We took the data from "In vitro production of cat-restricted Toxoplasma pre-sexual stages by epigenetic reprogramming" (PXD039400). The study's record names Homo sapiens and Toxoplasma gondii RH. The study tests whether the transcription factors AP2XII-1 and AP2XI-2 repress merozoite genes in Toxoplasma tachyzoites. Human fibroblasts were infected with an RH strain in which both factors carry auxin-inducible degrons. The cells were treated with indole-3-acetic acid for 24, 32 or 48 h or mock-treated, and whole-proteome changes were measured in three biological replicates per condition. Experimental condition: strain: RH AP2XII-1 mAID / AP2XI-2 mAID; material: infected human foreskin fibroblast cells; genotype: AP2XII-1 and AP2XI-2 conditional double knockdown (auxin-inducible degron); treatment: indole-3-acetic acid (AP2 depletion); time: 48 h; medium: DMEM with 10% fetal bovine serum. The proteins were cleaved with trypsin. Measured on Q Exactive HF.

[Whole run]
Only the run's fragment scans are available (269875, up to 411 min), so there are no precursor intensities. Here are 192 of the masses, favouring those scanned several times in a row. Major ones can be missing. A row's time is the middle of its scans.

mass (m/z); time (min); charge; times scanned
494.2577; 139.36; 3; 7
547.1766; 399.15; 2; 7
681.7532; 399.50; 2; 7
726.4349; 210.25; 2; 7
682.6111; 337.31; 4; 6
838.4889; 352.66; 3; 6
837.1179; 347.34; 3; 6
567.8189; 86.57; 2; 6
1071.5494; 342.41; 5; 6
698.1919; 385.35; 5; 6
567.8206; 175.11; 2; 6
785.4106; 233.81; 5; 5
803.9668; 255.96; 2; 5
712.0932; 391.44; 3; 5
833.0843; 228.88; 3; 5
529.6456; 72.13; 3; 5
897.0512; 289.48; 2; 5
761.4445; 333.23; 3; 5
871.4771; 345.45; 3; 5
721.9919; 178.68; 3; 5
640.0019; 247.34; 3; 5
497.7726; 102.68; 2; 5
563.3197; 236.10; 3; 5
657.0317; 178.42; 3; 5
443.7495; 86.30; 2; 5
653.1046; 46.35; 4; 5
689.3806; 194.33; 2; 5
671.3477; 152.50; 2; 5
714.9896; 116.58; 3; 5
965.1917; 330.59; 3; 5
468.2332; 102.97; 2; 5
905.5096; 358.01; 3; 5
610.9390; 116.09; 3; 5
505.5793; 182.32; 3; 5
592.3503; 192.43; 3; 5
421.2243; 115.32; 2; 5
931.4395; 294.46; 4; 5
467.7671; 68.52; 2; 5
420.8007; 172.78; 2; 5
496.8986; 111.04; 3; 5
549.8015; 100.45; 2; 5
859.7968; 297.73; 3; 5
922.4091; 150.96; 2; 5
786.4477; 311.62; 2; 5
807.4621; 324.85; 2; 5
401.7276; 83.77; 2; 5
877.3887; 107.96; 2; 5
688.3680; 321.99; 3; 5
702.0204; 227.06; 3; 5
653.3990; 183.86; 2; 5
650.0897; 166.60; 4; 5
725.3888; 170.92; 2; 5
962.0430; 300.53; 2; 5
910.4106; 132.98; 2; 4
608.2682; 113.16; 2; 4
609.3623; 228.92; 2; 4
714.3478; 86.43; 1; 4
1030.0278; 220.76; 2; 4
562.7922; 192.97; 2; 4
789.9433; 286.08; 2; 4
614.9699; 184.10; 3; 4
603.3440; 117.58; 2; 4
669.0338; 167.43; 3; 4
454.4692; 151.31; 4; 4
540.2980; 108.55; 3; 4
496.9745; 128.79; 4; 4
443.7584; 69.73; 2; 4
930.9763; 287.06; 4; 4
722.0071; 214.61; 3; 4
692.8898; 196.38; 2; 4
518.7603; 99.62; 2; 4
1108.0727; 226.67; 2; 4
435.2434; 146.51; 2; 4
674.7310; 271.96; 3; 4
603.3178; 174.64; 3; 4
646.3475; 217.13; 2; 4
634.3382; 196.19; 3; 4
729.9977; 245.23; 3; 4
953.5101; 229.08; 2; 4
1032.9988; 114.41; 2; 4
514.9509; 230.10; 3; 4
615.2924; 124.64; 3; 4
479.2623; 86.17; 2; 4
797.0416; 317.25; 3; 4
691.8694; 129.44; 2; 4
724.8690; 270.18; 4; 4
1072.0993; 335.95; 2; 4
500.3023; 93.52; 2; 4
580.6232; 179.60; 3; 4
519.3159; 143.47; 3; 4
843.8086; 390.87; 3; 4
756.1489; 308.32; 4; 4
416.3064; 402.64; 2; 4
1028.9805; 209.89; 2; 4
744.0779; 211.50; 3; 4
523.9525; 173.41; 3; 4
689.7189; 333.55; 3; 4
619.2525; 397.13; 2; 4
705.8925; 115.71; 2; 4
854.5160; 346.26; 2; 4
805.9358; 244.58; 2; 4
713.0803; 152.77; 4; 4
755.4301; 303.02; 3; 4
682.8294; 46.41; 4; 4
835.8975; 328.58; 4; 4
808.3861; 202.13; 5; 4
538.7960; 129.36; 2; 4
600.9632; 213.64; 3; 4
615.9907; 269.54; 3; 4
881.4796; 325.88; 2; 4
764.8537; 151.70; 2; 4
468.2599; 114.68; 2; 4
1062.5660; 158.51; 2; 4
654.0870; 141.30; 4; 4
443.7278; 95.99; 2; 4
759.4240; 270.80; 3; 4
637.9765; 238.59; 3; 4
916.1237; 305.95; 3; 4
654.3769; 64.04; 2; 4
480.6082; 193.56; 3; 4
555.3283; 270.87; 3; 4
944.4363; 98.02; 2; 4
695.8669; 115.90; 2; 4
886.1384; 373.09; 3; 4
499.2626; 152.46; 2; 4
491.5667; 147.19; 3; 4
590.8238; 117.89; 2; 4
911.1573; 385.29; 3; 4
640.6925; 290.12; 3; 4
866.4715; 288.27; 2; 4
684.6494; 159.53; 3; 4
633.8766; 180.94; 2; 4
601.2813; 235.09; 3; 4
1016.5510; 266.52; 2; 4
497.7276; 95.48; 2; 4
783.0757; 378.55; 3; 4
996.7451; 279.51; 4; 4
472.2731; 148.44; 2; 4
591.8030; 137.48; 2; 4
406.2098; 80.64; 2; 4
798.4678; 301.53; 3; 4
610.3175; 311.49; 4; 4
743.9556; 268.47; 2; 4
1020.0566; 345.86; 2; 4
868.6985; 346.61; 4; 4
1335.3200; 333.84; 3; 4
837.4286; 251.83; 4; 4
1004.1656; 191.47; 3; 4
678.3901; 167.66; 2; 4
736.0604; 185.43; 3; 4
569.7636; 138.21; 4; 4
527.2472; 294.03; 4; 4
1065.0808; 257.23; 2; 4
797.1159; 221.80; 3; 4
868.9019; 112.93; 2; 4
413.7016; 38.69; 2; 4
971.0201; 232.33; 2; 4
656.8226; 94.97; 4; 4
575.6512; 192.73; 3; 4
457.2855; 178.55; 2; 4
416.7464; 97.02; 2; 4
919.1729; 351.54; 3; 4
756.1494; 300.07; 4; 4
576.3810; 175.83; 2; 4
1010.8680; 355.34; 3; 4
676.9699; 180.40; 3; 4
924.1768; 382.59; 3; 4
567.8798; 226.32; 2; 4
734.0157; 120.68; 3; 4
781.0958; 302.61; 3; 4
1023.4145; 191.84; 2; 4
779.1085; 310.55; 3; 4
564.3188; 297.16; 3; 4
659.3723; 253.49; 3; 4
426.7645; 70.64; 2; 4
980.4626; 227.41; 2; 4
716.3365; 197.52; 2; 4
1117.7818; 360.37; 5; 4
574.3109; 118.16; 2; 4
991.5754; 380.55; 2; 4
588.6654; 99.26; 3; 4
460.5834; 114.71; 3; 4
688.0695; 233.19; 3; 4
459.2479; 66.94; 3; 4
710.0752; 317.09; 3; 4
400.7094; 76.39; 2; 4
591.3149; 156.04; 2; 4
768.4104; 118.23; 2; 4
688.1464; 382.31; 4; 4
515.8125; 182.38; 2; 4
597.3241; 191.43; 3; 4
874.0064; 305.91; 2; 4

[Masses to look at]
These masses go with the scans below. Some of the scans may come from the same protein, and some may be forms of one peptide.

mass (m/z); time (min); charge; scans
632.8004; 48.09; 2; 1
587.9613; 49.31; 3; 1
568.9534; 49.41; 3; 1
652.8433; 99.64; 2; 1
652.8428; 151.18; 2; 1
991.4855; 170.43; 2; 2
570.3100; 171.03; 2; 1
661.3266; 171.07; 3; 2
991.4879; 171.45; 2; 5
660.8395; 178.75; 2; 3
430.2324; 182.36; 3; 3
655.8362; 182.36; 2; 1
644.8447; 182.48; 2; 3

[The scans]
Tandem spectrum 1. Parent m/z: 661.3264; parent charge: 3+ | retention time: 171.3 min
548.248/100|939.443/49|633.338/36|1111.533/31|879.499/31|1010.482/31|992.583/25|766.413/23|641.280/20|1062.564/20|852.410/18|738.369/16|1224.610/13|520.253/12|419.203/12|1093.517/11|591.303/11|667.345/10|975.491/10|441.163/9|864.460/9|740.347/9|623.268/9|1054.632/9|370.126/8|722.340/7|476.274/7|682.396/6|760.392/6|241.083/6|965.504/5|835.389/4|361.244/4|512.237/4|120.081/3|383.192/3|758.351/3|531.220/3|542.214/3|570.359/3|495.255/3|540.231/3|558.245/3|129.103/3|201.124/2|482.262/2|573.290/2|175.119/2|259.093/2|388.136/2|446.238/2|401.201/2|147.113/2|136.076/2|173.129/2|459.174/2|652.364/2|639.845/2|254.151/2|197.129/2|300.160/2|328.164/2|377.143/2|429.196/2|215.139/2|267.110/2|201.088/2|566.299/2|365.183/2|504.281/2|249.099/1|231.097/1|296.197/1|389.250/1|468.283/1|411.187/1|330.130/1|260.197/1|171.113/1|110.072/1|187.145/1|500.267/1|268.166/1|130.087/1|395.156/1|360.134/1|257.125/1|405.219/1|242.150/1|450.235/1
Interpreted peaks: 120.081 (F immonium) | 129.103 (y1-H2O+) | 130.087 (y1-NH3+) | 147.113 (y1+) | 171.113 (internal-AV) | 173.129 (internal-VT-CO) | 187.145 (internal-LT-CO) | 197.129 (internal-LT-H2O) | 201.088 (internal-EA) | 201.124 (internal-VT) | 215.139 (internal-LT) | 231.097 (a2+) | 241.083 (b2-H2O+) | 259.093 (b2+) | 260.197 (y2+) | 330.130 (internal-EEA) | 361.244 (y3+) | 370.126 (b3-H2O+) | 388.136 (b3+) | 401.201 (internal-EAVT) | 429.196 (internal-EEAV) | 441.163 (b4-H2O+) | 459.174 (b4+) | 476.274 (y4+) | 540.231 (b5-H2O+) | 558.245 (b5+) | 573.290 (y5-H2O+) | 591.303 (y5+) | 641.280 (b6-H2O+) | 738.369 (y6+) | 740.347 (b7-H2O+) | 758.351 (b7+) | 835.389 (y7-NH3+) | 852.410 (y7+) | 939.443 (y8+) | 1010.482 (y9+) | 1093.517 (y10-H2O+) | 1111.533 (y10+) | 1224.610 (y11+)
Best match: EEEAVTVLTASNFDDTLK (confidence 99%)

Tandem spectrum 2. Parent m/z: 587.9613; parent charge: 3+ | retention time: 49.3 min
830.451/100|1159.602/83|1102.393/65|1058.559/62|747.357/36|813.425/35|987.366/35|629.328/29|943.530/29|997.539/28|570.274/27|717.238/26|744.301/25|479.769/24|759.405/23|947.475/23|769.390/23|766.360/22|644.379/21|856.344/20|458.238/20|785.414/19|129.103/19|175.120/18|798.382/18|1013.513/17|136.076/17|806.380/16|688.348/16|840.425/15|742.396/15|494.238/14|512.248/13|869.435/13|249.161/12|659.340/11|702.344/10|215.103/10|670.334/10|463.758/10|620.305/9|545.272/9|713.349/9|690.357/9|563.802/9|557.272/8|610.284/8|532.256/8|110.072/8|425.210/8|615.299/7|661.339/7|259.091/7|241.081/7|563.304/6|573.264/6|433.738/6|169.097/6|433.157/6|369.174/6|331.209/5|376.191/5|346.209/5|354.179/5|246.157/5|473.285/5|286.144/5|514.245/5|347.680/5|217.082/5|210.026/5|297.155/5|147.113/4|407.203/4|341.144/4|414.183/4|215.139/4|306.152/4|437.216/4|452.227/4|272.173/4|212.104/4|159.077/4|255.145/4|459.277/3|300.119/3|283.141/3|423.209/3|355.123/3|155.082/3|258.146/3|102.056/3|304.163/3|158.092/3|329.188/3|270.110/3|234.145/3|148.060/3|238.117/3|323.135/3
Interpreted peaks: 102.056 (E immonium) | 158.092 (y1-NH3+) | 175.120 (y1+) | 215.103 (b2+) | 258.146 (a3+) | 286.144 (b3+) | 331.209 (y3+) | 369.174 (b4-H2O+) | 433.157 (internal-SETD) | 463.758 (y8-NH3++) | 644.379 (y5+) | 688.348 (y12++) | 742.396 (y6-NH3+) | 759.405 (y6+) | 813.425 (y7-NH3+) | 830.451 (y7+) | 943.530 (y8+) | 1058.559 (y9+) | 1159.602 (y10+)
Best match: VDATSETDIADK[Carbamidomethyl]QGVR (confidence 70%); alternatively none of these (confidence 30%)

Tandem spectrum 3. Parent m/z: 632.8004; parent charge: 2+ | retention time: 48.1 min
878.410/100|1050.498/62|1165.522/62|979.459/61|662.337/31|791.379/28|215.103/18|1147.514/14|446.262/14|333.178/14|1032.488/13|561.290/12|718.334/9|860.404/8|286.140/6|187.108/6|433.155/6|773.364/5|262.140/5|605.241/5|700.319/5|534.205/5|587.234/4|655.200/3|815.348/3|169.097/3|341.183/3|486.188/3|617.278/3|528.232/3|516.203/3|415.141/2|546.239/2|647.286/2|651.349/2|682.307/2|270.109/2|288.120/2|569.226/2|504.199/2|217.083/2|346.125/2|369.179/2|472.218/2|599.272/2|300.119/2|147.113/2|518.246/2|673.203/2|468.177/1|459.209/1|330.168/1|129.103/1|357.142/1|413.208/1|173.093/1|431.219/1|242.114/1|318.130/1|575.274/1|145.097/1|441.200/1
Interpreted peaks: 129.103 (y1-H2O+) | 145.097 (internal-AT-CO) | 147.113 (y1+) | 173.093 (internal-AT) | 187.108 (a2+) | 215.103 (b2+) | 217.083 (internal-SE) | 262.140 (y2+) | 270.109 (internal-DAT-H2O) | 286.140 (b3+) | 288.120 (internal-DAT) | 300.119 (internal-TSE-H2O) | 318.130 (internal-TSE) | 330.168 (internal-TDI) | 333.178 (y3+) | 346.125 (internal-ETD) | 369.179 (b4-H2O+) | 433.155 (internal-SETD) | 446.262 (y4+) | 459.209 (internal-ETDI) | 561.290 (y5+) | 662.337 (y6+) | 773.364 (y7-H2O+) | 791.379 (y7+) | 860.404 (y8-H2O+) | 878.410 (y8+) | 979.459 (y9+) | 1032.488 (y10-H2O+) | 1050.498 (y10+) | 1147.514 (y11-H2O+) | 1165.522 (y11+)
Best match: VDATSETDIADK (confidence 99%)

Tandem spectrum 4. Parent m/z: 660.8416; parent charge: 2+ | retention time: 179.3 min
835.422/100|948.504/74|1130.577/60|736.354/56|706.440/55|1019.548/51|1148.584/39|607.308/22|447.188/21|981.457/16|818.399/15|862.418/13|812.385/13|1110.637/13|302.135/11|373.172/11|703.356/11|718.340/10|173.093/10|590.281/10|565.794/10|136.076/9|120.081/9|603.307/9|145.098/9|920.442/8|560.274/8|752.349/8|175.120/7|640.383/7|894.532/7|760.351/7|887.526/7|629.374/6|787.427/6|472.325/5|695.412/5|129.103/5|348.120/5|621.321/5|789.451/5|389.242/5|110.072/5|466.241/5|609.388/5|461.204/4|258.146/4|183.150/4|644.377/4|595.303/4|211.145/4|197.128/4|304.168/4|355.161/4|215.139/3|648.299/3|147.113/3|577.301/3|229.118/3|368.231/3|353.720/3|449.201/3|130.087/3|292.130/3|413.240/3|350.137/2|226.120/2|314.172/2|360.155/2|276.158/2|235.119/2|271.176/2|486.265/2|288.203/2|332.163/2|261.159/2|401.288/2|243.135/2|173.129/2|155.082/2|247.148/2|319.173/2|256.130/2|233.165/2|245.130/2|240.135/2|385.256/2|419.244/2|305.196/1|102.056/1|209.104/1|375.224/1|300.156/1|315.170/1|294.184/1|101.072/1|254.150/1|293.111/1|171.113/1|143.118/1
Interpreted peaks: 102.056 (E immonium) | 129.103 (y1-H2O+) | 130.087 (y1-NH3+) | 145.098 (a2+) | 147.113 (y1+) | 155.082 (b2-H2O+) | 173.093 (b2+) | 215.139 (internal-IE-CO) | 229.118 (internal-VE) | 243.135 (internal-IE) | 258.146 (y2-H2O+) | 276.158 (y2+) | 302.135 (b3+) | 304.168 (internal-W[Dioxidation]I-CO) | 314.172 (internal-EAI) | 332.163 (internal-W[Dioxidation]I) | 348.120 (internal-EW[Dioxidation]) | 355.161 (b4-H2O+) | 373.172 (b4+) | 389.242 (y3+) | 413.240 (internal-EAIV) | 447.188 (internal-VEW[Dioxidation]) | 461.204 (internal-EW[Dioxidation]I) | 466.241 (y7-NH3++) | 486.265 (b5+) | 560.274 (internal-IVEW[Dioxidation]) | 565.794 (y9-H2O++) | 590.281 (y4-NH3+) | 607.308 (y4+) | 718.340 (y5-H2O+) | 736.354 (y5+) | 818.399 (y6-NH3+) | 835.422 (y6+) | 948.504 (y7+) | 1019.548 (y8+) | 1130.577 (y9-H2O+) | 1148.584 (y9+)
Best match: TAEAIVEW[Dioxidation]IEK (confidence 90%)

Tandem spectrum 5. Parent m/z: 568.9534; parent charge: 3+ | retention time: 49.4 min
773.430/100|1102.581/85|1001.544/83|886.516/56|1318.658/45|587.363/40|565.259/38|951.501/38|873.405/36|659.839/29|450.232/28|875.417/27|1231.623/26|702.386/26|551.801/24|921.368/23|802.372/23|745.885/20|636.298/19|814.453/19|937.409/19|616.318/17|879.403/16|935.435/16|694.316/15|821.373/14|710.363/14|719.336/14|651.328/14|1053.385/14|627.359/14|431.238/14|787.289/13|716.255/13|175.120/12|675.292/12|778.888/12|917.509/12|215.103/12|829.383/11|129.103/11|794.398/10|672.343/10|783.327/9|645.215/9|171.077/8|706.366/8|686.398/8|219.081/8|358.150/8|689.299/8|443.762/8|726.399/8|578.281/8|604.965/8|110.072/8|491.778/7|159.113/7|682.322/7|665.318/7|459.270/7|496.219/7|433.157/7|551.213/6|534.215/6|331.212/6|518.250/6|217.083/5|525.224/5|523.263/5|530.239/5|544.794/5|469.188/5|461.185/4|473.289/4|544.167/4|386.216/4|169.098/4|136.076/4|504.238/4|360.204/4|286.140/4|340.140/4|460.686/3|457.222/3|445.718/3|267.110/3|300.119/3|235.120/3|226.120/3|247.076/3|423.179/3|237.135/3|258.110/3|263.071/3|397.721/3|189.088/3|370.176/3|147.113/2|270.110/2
Against scan 3, the neutral mass is about 440.25 Da heavier. The peaks in common include that scan's b2+ and b3+. Shifted by that mass: scan 3's y1+ to 587.363 (y5+ here), y2+ to 702.386 (y6+ here), y3+ to 773.430 (y7+ here), y4+ to 886.516 (y8+ here), y5+ to 1001.544 (y9+ here).
Interpreted peaks: 171.077 (internal-TS-H2O) | 175.120 (y1+) | 189.088 (internal-TS) | 215.103 (b2+) | 217.083 (internal-SE) | 286.140 (b3+) | 331.212 (y3+) | 433.157 (internal-SETD) | 443.762 (y8++) | 459.270 (y4+) | 551.801 (y10++) | 587.363 (y5+) | 616.318 (y11++) | 651.328 (y12-NH3++) | 659.839 (y12++) | 702.386 (y6+) | 710.363 (y13++) | 745.885 (y14++) | 773.430 (y7+) | 794.398 (y15-H2O++) | 886.516 (y8+) | 1001.544 (y9+) | 1102.581 (y10+) | 1231.623 (y11+) | 1318.658 (y12+)
Best match: VDATSETDIADKQGVR (confidence 99%)
Likely interfering peptide: SVM[Oxidation]DTVEQM[Oxidation]QHHQAAIAANR, charge 4, m/z 568.02; its peaks: 360.204 (y3+) | 431.238 (y4+) | 686.398 (y7+) | 814.453 (y8+)

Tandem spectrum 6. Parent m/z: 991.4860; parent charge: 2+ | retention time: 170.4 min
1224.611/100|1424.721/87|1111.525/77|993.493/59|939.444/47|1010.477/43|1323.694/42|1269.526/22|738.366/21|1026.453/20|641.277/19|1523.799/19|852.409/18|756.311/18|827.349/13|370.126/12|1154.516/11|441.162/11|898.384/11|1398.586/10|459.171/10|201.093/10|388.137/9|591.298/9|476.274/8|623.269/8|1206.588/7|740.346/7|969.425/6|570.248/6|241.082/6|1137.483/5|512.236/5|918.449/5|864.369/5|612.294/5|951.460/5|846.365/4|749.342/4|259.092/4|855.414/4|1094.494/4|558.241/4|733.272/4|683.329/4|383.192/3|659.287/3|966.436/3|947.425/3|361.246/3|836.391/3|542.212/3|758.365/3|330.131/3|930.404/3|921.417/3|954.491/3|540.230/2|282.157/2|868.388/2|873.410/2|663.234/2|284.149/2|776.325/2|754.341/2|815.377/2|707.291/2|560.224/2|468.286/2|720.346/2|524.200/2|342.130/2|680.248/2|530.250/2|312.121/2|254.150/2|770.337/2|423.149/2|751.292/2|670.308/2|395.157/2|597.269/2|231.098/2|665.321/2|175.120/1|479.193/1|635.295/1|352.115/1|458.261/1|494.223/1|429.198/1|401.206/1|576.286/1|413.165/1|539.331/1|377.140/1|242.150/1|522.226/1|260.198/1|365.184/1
The same neutral mass as scan 1, at another charge. Recurring here: that scan's y4+, y5+, y6+, y7+, y8+, y9+, y10+ and y11+.
Interpreted peaks: 231.098 (a2+) | 241.082 (b2-H2O+) | 259.092 (b2+) | 260.198 (y2+) | 312.121 (internal-EEA-H2O) | 330.131 (internal-EEA) | 361.246 (y3+) | 370.126 (b3-H2O+) | 388.137 (b3+) | 401.206 (internal-EAVT) | 429.198 (internal-EEAV) | 441.162 (b4-H2O+) | 458.261 (y4-H2O+) | 459.171 (b4+) | 476.274 (y4+) | 530.250 (a5+) | 540.230 (b5-H2O+) | 558.241 (b5+) | 591.298 (y5+) | 641.277 (b6-H2O+) | 659.287 (b6+) | 720.346 (y6-H2O+) | 738.366 (y6+) | 740.346 (b7-H2O+) | 758.365 (b7+) | 852.409 (y7+) | 918.449 (y17-NH3++) | 921.417 (y8-H2O+) | 939.444 (y8+) | 954.491 (b9-H2O+) | 1010.477 (y9+) | 1094.494 (y10-NH3+) | 1111.525 (y10+) | 1206.588 (y11-H2O+) | 1224.611 (y11+) | 1323.694 (y12+) | 1424.721 (y13+) | 1523.799 (y14+)
Best match: EEEAVTVLTASNFDDTLK (confidence 99%)

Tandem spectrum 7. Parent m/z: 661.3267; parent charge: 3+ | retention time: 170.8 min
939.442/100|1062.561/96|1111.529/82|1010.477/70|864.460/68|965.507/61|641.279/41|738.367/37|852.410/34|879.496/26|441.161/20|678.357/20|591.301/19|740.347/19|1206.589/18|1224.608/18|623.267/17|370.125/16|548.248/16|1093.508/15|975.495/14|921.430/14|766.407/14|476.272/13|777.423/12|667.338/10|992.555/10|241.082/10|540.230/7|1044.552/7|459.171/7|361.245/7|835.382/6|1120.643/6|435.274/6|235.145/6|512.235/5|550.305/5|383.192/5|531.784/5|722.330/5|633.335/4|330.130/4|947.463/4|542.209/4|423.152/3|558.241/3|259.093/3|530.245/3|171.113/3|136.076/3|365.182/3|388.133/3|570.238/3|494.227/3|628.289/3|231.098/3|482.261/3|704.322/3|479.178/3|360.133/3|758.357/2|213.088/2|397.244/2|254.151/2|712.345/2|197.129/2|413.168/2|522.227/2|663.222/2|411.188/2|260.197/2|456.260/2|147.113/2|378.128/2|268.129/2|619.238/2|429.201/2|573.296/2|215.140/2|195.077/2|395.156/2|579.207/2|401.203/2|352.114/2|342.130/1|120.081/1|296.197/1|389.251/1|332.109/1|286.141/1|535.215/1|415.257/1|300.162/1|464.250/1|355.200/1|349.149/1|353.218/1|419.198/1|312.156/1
Same neutral mass as scan 6, in a different charge state and at about the same time. Recurring here: scan 6's y4+, y5+, y6+, y7+, y8+, y9+, y10+ and y11+.
Interpreted peaks: 120.081 (F immonium) | 147.113 (y1+) | 171.113 (internal-AV) | 197.129 (internal-LT-H2O) | 215.140 (internal-LT) | 231.098 (a2+) | 241.082 (b2-H2O+) | 259.093 (b2+) | 260.197 (y2+) | 330.130 (internal-EEA) | 332.109 (internal-DDT) | 349.149 (internal-SNF) | 361.245 (y3+) | 370.125 (b3-H2O+) | 378.128 (internal-FDD) | 388.133 (b3+) | 401.203 (internal-EAVT) | 415.257 (internal-TVLT) | 429.201 (internal-EEAV) | 441.161 (b4-H2O+) | 459.171 (b4+) | 476.272 (y4+) | 479.178 (internal-FDDT) | 530.245 (a5+) | 540.230 (b5-H2O+) | 558.241 (b5+) | 591.301 (y5+) | 641.279 (b6-H2O+) | 738.367 (y6+) | 740.347 (b7-H2O+) | 758.357 (b7+) | 835.382 (y7-NH3+) | 852.410 (y7+) | 921.430 (y8-H2O+) | 939.442 (y8+) | 1010.477 (y9+) | 1093.508 (y10-H2O+) | 1111.529 (y10+) | 1206.589 (y11-H2O+) | 1224.608 (y11+)
Best match: EEEAVTVLTASNFDDTLK (confidence 99%)

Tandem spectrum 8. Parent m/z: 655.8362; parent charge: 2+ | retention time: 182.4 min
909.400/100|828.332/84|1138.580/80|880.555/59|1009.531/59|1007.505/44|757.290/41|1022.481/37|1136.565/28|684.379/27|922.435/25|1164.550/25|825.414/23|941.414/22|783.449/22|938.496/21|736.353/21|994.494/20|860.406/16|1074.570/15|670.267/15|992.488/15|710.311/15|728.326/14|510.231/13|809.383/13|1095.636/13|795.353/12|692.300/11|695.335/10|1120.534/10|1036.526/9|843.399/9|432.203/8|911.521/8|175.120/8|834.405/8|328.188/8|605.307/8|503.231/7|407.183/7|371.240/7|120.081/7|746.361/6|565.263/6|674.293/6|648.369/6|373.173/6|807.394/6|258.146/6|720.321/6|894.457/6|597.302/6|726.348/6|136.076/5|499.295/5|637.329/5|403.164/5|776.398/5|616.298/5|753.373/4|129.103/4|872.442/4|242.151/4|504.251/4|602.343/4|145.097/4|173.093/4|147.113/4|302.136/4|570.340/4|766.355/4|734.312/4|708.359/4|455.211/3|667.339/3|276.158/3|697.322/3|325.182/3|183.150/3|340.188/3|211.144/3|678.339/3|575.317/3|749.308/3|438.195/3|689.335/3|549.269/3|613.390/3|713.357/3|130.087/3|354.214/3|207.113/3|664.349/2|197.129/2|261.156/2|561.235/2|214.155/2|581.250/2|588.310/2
Compared with scan 4, this peptide measures about 10.01 Da lighter. The peaks in common include that scan's b2+, b3+, b4+, y1+ and y2+. Moved by the same mass: scan 4's y5+ to 726.348, y6+ to 825.414, y7+ to 938.496, y8+ to 1009.531, y9+ to 1138.580.
Interpreted peaks: 129.103 (y1-H2O+) | 130.087 (y1-NH3+) | 145.097 (a2+) | 147.113 (y1+) | 173.093 (b2+) | 258.146 (y2-H2O+) | 276.158 (y2+) | 302.136 (b3+) | 373.173 (b4+) | 575.317 (y4+) | 605.307 (y10++) | 708.359 (a7+) | 726.348 (y5+) | 736.353 (b7+) | 807.394 (y6-H2O+) | 825.414 (y6+) | 922.435 (b8+) | 938.496 (y7+) | 1009.531 (y8+) | 1136.565 (a10+) | 1138.580 (y9+) | 1164.550 (b10+)
Best match: TAEAIVEWIEK with a sodium ion in place of a proton (+21.982 Da) (unlocalised) (confidence 90%)

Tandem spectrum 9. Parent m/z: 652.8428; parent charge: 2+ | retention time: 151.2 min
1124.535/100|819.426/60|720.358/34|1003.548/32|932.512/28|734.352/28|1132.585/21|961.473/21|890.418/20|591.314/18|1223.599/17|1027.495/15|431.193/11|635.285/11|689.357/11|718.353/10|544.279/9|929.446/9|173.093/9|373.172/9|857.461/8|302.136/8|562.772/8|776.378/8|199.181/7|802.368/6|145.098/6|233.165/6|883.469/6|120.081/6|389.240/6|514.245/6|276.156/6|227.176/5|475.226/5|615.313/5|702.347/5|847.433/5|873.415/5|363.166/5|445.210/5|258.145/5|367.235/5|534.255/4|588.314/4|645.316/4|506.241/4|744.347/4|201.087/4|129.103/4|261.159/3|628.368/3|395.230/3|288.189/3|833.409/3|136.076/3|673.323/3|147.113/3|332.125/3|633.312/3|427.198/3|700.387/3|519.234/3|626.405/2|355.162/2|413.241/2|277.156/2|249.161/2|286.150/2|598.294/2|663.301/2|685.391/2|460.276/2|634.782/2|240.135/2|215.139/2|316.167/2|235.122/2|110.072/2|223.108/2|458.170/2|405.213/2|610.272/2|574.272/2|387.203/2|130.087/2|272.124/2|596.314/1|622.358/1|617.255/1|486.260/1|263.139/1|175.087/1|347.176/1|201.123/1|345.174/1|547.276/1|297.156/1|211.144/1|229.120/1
Against scan 8, this peptide measures about 5.99 Da lighter. Shared peaks include that scan's b2+, b3+, b4+, y1+ and y2+. Shifted by that mass: scan 8's y5+ to 720.358, y6+ to 819.426, y7+ to 932.512, y8+ to 1003.548, y9+ to 1132.585.
Interpreted peaks: 129.103 (y1-H2O+) | 130.087 (y1-NH3+) | 145.098 (a2+) | 147.113 (y1+) | 173.093 (b2+) | 258.145 (y2-H2O+) | 272.124 (internal-AEA) | 276.156 (y2+) | 302.136 (b3+) | 355.162 (b4-H2O+) | 373.172 (b4+) | 389.240 (y3+) | 413.241 (internal-EAIV) | 427.198 (internal-EW[Oxidation]I-H2O) | 431.193 (internal-VEW[Oxidation]) | 445.210 (internal-EW[Oxidation]I) | 486.260 (b5+) | 544.279 (internal-IVEW[Oxidation]) | 591.314 (y4+) | 702.347 (y5-H2O+) | 720.358 (y5+) | 819.426 (y6+) | 932.512 (y7+) | 1003.548 (y8+) | 1132.585 (y9+)
Best match: TAEAIVEW[Oxidation]IEK (confidence 90%)

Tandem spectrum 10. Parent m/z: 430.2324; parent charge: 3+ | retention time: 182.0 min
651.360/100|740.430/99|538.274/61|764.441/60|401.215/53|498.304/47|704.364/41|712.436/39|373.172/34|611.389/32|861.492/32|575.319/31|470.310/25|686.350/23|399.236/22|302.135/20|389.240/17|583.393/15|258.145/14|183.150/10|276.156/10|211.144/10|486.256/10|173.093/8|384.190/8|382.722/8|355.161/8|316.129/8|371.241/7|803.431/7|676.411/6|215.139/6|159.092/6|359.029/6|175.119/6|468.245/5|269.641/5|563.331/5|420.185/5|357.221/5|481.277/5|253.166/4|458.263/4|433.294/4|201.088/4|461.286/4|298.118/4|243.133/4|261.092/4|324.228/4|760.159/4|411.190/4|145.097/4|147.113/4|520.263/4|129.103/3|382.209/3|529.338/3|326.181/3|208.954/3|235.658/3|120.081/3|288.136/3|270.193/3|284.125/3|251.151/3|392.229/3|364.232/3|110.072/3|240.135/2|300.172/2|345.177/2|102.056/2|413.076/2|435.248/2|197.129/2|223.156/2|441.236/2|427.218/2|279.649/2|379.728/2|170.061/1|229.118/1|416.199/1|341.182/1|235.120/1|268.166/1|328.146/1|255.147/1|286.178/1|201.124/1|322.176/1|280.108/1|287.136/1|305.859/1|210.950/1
Compared with scan 9, this peptide measures about 16.00 Da lighter. Shared peaks include scan 9's b2+, b3+, b4+, b5+, y1+, y2+ and y3+. Shifted by that mass: that scan's y4+ to 575.319, y5+ to 704.364, y6+ to 803.431.
Interpreted peaks: 102.056 (E immonium) | 129.103 (y1-H2O+) | 145.097 (a2+) | 147.113 (y1+) | 159.092 (W immonium) | 173.093 (b2+) | 258.145 (y2-H2O+) | 276.156 (y2+) | 279.649 (y4-NH3++) | 284.125 (b3-H2O+) | 302.135 (b3+) | 345.177 (a4+) | 355.161 (b4-H2O+) | 373.172 (b4+) | 389.240 (y3+) | 458.263 (a5+) | 468.245 (b5-H2O+) | 486.256 (b5+) | 575.319 (y4+) | 686.350 (y5-H2O+) | 704.364 (y5+) | 803.431 (y6+)
Best match: TAEAIVEWIEK (confidence 99%)
Likely interfering peptide: LREVLELPLLHPER, charge 4, m/z 429.26; its peaks: 175.119 (y1+) | 270.193 (b2+) | 399.236 (b3+) | 401.215 (y3+) | 498.304 (b4+) | 538.274 (y4+) | 611.389 (b5+) | 651.360 (y5+) | 740.430 (b6+) | 764.441 (y6+) | 861.492 (y7+)

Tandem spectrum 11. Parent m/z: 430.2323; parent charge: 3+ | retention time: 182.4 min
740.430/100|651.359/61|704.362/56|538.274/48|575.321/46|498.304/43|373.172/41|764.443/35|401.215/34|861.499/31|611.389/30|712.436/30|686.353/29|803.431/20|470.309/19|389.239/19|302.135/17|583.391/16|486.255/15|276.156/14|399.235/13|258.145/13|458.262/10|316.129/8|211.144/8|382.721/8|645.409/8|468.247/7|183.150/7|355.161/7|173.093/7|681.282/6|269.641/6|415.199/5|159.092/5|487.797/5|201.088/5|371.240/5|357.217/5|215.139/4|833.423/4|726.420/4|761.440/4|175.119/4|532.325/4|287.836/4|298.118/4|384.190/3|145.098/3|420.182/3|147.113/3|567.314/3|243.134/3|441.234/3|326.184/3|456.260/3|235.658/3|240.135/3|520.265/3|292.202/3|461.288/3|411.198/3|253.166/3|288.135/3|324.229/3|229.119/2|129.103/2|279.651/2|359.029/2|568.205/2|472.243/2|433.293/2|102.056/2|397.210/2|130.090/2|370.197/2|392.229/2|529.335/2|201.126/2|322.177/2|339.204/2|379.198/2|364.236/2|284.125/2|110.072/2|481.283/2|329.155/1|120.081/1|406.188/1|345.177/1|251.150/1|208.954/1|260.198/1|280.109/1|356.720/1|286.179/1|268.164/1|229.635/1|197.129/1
Same precursor as scan 10 and at about the same time. Recurring here: that scan's b4+, b5+, y1+, y2+, y3+, y4+, y5+ and y6+.
Interpreted peaks: 102.056 (E immonium) | 129.103 (y1-H2O+) | 145.098 (a2+) | 147.113 (y1+) | 159.092 (W immonium) | 173.093 (b2+) | 258.145 (y2-H2O+) | 276.156 (y2+) | 279.651 (y4-NH3++) | 284.125 (b3-H2O+) | 302.135 (b3+) | 345.177 (a4+) | 355.161 (b4-H2O+) | 373.172 (b4+) | 389.239 (y3+) | 415.199 (internal-VEW) | 458.262 (a5+) | 468.247 (b5-H2O+) | 486.255 (b5+) | 567.314 (b6-H2O+) | 575.321 (y4+) | 686.353 (y5-H2O+) | 704.362 (y5+) | 803.431 (y6+)
Best match: TAEAIVEWIEK (confidence 99%)
Likely interfering peptide: LREVLELPLLHPER, charge 4, m/z 429.26; its peaks: 175.119 (y1+) | 399.235 (b3+) | 401.215 (y3+) | 498.304 (b4+) | 538.274 (y4+) | 611.389 (b5+) | 651.359 (y5+) | 740.430 (b6+) | 764.443 (y6+) | 861.499 (y7+)

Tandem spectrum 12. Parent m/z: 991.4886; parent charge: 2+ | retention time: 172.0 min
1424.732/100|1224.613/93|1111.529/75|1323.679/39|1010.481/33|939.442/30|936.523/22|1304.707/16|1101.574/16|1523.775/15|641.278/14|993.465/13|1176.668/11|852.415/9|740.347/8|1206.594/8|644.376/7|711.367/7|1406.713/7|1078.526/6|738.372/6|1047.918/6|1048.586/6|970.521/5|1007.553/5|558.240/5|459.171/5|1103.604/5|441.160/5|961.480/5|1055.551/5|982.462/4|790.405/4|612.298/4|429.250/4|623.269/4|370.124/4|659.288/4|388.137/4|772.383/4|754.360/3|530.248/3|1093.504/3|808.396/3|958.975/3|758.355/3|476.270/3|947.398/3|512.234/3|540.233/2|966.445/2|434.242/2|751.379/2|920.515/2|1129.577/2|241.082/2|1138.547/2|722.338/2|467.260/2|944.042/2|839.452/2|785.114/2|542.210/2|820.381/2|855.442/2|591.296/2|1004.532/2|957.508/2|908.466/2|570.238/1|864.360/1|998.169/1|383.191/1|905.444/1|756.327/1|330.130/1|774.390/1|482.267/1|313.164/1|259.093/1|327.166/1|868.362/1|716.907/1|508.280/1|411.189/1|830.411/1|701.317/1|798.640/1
Same neutral mass as scan 7, at another charge. Recurring here: scan 7's y4+, y5+, y6+, y7+, y8+, y9+, y10+ and y11+.
Interpreted peaks: 241.082 (b2-H2O+) | 259.093 (b2+) | 330.130 (internal-EEA) | 370.124 (b3-H2O+) | 388.137 (b3+) | 441.160 (b4-H2O+) | 459.171 (b4+) | 476.270 (y4+) | 530.248 (a5+) | 540.233 (b5-H2O+) | 558.240 (b5+) | 591.296 (y5+) | 641.278 (b6-H2O+) | 659.288 (b6+) | 738.372 (y6+) | 740.347 (b7-H2O+) | 758.355 (b7+) | 852.415 (y7+) | 939.442 (y8+) | 993.465 (y9-NH3+) | 1010.481 (y9+) | 1093.504 (y10-H2O+) | 1111.529 (y10+) | 1206.594 (y11-H2O+) | 1224.613 (y11+) | 1323.679 (y12+) | 1406.713 (y13-H2O+) | 1424.732 (y13+) | 1523.775 (y14+)
Best match: EEEAVTVLTASNFDDTLK (confidence 99%)

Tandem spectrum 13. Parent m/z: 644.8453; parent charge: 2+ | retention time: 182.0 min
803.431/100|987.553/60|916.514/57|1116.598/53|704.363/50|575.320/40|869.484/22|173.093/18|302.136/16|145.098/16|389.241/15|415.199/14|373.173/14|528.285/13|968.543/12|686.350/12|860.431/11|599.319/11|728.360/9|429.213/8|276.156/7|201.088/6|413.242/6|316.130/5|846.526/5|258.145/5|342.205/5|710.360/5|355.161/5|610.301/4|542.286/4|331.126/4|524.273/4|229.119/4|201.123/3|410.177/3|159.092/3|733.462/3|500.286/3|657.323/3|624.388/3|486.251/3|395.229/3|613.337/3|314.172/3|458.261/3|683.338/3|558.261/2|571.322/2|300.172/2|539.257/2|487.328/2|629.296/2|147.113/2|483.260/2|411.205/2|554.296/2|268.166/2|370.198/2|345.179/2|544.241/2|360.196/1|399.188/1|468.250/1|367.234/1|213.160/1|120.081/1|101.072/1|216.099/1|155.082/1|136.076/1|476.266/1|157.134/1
The same neutral mass as scan 10, at another charge and at about the same time. Recurring here: scan 10's b3+, b4+, y1+, y2+, y3+, y4+, y5+ and y6+.
Interpreted peaks: 145.098 (a2+) | 147.113 (y1+) | 155.082 (b2-H2O+) | 159.092 (W immonium) | 173.093 (b2+) | 201.088 (internal-AE) | 201.123 (internal-VE-CO) | 213.160 (internal-IV) | 229.119 (internal-VE) | 258.145 (y2-H2O+) | 276.156 (y2+) | 300.172 (internal-WI) | 302.136 (b3+) | 314.172 (internal-EAI) | 316.130 (internal-EW) | 342.205 (internal-IVE) | 345.179 (a4+) | 355.161 (b4-H2O+) | 373.173 (b4+) | 389.241 (y3+) | 411.205 (internal-EWI-H2O) | 413.242 (internal-EAIV) | 415.199 (internal-VEW) | 429.213 (internal-EWI) | 468.250 (b5-H2O+) | 528.285 (internal-IVEW) | 558.261 (internal-EWIE) | 575.320 (y4+) | 686.350 (y5-H2O+) | 704.363 (y5+) | 803.431 (y6+) | 916.514 (y7+) | 987.553 (y8+) | 1116.598 (y9+)
Best match: TAEAIVEWIEK (confidence 99%)
Likely interfering peptide: TNDIYVM[Oxidation]LVSSAHGVALK, charge 3, m/z 645.35; its peaks: 216.099 (b2+) | 331.126 (b3+) | 487.328 (y5+) | 624.388 (y6+) | 869.484 (y9+)

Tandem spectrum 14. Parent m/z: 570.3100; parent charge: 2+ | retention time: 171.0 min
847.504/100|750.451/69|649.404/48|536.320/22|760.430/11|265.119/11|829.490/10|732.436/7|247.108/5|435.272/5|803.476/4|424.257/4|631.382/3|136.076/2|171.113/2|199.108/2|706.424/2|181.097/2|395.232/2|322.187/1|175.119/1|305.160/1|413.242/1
Interpreted peaks: 136.076 (Y immonium) | 171.113 (internal-PT-CO) | 175.119 (y1+) | 181.097 (internal-PT-H2O) | 199.108 (internal-PT) | 265.119 (a2+) | 305.160 (y2-NH3+) | 322.187 (y2+) | 413.242 (internal-PTLT) | 424.257 (y7++) | 435.272 (y3+) | 536.320 (y4+) | 649.404 (y5+) | 732.436 (y6-H2O+) | 750.451 (y6+) | 829.490 (y7-H2O+) | 847.504 (y7+)
Best match: EYPTLTLFR (confidence 99%)

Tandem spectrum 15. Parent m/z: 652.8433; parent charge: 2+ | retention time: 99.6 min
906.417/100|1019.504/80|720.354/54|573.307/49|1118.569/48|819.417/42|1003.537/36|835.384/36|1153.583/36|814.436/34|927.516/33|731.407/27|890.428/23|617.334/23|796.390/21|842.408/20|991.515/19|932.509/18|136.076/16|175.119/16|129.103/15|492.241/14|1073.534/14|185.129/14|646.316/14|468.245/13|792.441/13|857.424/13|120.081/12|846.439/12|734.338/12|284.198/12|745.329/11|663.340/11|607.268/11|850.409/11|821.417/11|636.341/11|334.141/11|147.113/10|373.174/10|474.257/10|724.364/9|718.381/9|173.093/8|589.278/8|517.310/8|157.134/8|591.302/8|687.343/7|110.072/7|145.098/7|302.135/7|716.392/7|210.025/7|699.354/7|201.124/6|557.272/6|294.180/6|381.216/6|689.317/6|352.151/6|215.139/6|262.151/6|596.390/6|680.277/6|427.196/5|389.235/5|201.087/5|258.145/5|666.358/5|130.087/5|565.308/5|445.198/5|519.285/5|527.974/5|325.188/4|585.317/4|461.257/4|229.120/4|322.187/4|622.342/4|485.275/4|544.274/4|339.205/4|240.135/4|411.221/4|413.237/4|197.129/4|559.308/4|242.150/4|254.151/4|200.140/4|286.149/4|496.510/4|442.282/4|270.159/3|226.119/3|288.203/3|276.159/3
The same precursor as scan 9, but 52 min earlier. Shared peaks include scan 9's y1+, y2+, y3+, y4+, y5+, y6+, y7+ and y8+.
Interpreted peaks: 129.103 (y1-H2O+) | 130.087 (y1-NH3+) | 145.098 (a2+) | 147.113 (y1+) | 173.093 (b2+) | 258.145 (y2-H2O+) | 276.159 (y2+) | 284.198 (internal-AIV) | 302.135 (b3+) | 373.174 (b4+) | 389.235 (y3+) | 413.237 (internal-EAIV) | 468.245 (b5-H2O+) | 544.274 (internal-IVEW[Oxidation]) | 573.307 (y4-H2O+) | 585.317 (b6+) | 591.302 (y4+) | 720.354 (y5+) | 819.417 (y6+) | 932.509 (y7+) | 1003.537 (y8+)
Best match: TAEAIVEW[Oxidation]IEK (confidence 90%)

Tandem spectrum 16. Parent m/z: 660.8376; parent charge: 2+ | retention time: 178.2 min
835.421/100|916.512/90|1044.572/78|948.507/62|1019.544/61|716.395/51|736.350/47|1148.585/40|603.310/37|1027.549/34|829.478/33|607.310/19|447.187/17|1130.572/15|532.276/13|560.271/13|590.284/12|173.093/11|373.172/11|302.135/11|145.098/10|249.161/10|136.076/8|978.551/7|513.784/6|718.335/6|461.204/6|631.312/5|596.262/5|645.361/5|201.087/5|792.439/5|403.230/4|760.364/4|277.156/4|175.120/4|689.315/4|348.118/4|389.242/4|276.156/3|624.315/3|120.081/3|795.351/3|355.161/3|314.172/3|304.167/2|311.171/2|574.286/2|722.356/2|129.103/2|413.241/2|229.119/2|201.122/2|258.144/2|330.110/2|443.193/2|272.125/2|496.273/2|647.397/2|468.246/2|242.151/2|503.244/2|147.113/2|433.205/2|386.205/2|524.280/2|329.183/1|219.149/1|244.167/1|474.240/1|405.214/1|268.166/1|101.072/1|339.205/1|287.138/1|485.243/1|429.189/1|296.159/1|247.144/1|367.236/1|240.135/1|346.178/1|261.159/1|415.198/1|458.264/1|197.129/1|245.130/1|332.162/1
The same precursor as scan 4. The peaks in common include that scan's y2+, y3+, y4+, y5+, y6+, y7+, y8+ and y9+.
Interpreted peaks: 129.103 (y1-H2O+) | 145.098 (a2+) | 147.113 (y1+) | 173.093 (b2+) | 201.087 (internal-AE) | 201.122 (internal-VE-CO) | 229.119 (internal-VE) | 258.144 (y2-H2O+) | 272.125 (internal-AEA) | 276.156 (y2+) | 296.159 (internal-EAI-H2O) | 302.135 (b3+) | 304.167 (internal-W[Dioxidation]I-CO) | 314.172 (internal-EAI) | 330.110 (internal-EW[Dioxidation]-H2O) | 332.162 (internal-W[Dioxidation]I) | 348.118 (internal-EW[Dioxidation]) | 355.161 (b4-H2O+) | 373.172 (b4+) | 389.242 (y3+) | 413.241 (internal-EAIV) | 443.193 (internal-EW[Dioxidation]I-H2O) | 447.187 (internal-VEW[Dioxidation]) | 461.204 (internal-EW[Dioxidation]I) | 468.246 (b5-H2O+) | 560.271 (internal-IVEW[Dioxidation]) | 590.284 (y4-NH3+) | 607.310 (y4+) | 736.350 (y5+) | 835.421 (y6+) | 948.507 (y7+) | 1019.544 (y8+) | 1130.572 (y9-H2O+) | 1148.585 (y9+)
Best match: TAEAIVEW[Dioxidation]IEK (confidence 90%)

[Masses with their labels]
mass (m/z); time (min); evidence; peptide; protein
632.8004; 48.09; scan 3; VDATSETDIADK; Protein disulfide-isomerase (A0A0F7UU04)
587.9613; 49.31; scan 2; VDATSETDIADK[Carbamidomethyl]QGVR (uncertain); Protein disulfide-isomerase (A0A0F7UU04), if the peptide is right
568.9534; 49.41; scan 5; VDATSETDIADKQGVR; Protein disulfide-isomerase (A0A0F7UU04)
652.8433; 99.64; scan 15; TAEAIVEW[Oxidation]IEK; Protein disulfide-isomerase (A0A0F7UU04)
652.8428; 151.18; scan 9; TAEAIVEW[Oxidation]IEK; Protein disulfide-isomerase (A0A0F7UU04)
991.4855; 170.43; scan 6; EEEAVTVLTASNFDDTLK; Protein disulfide-isomerase (A0A0F7UU04)
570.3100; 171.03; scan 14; EYPTLTLFR; Protein disulfide-isomerase (A0A0F7UU04)
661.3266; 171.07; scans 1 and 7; EEEAVTVLTASNFDDTLK; Protein disulfide-isomerase (A0A0F7UU04)
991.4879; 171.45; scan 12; EEEAVTVLTASNFDDTLK; Protein disulfide-isomerase (A0A0F7UU04)
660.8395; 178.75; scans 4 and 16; TAEAIVEW[Dioxidation]IEK; Protein disulfide-isomerase (A0A0F7UU04)
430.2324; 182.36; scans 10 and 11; TAEAIVEWIEK; Protein disulfide-isomerase (A0A0F7UU04)
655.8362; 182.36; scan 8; TAEAIVEWIEK with a sodium ion in place of a proton (+21.982 Da) (unlocalised); Protein disulfide-isomerase (A0A0F7UU04)
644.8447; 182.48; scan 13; TAEAIVEWIEK; Protein disulfide-isomerase (A0A0F7UU04)

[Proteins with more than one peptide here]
- Scans 1, 3, 4, 5, 6, 7, 8, 9, 10, 11, 12, 13, 14, 15 and 16: 5 peptides of Protein disulfide-isomerase (BN1205_009420, A0A0F7UU04, Toxoplasma gondii). These scans cover residues 25-42, 85-109 and 121-131 of its 471 residues. Scan 2 may belong here too.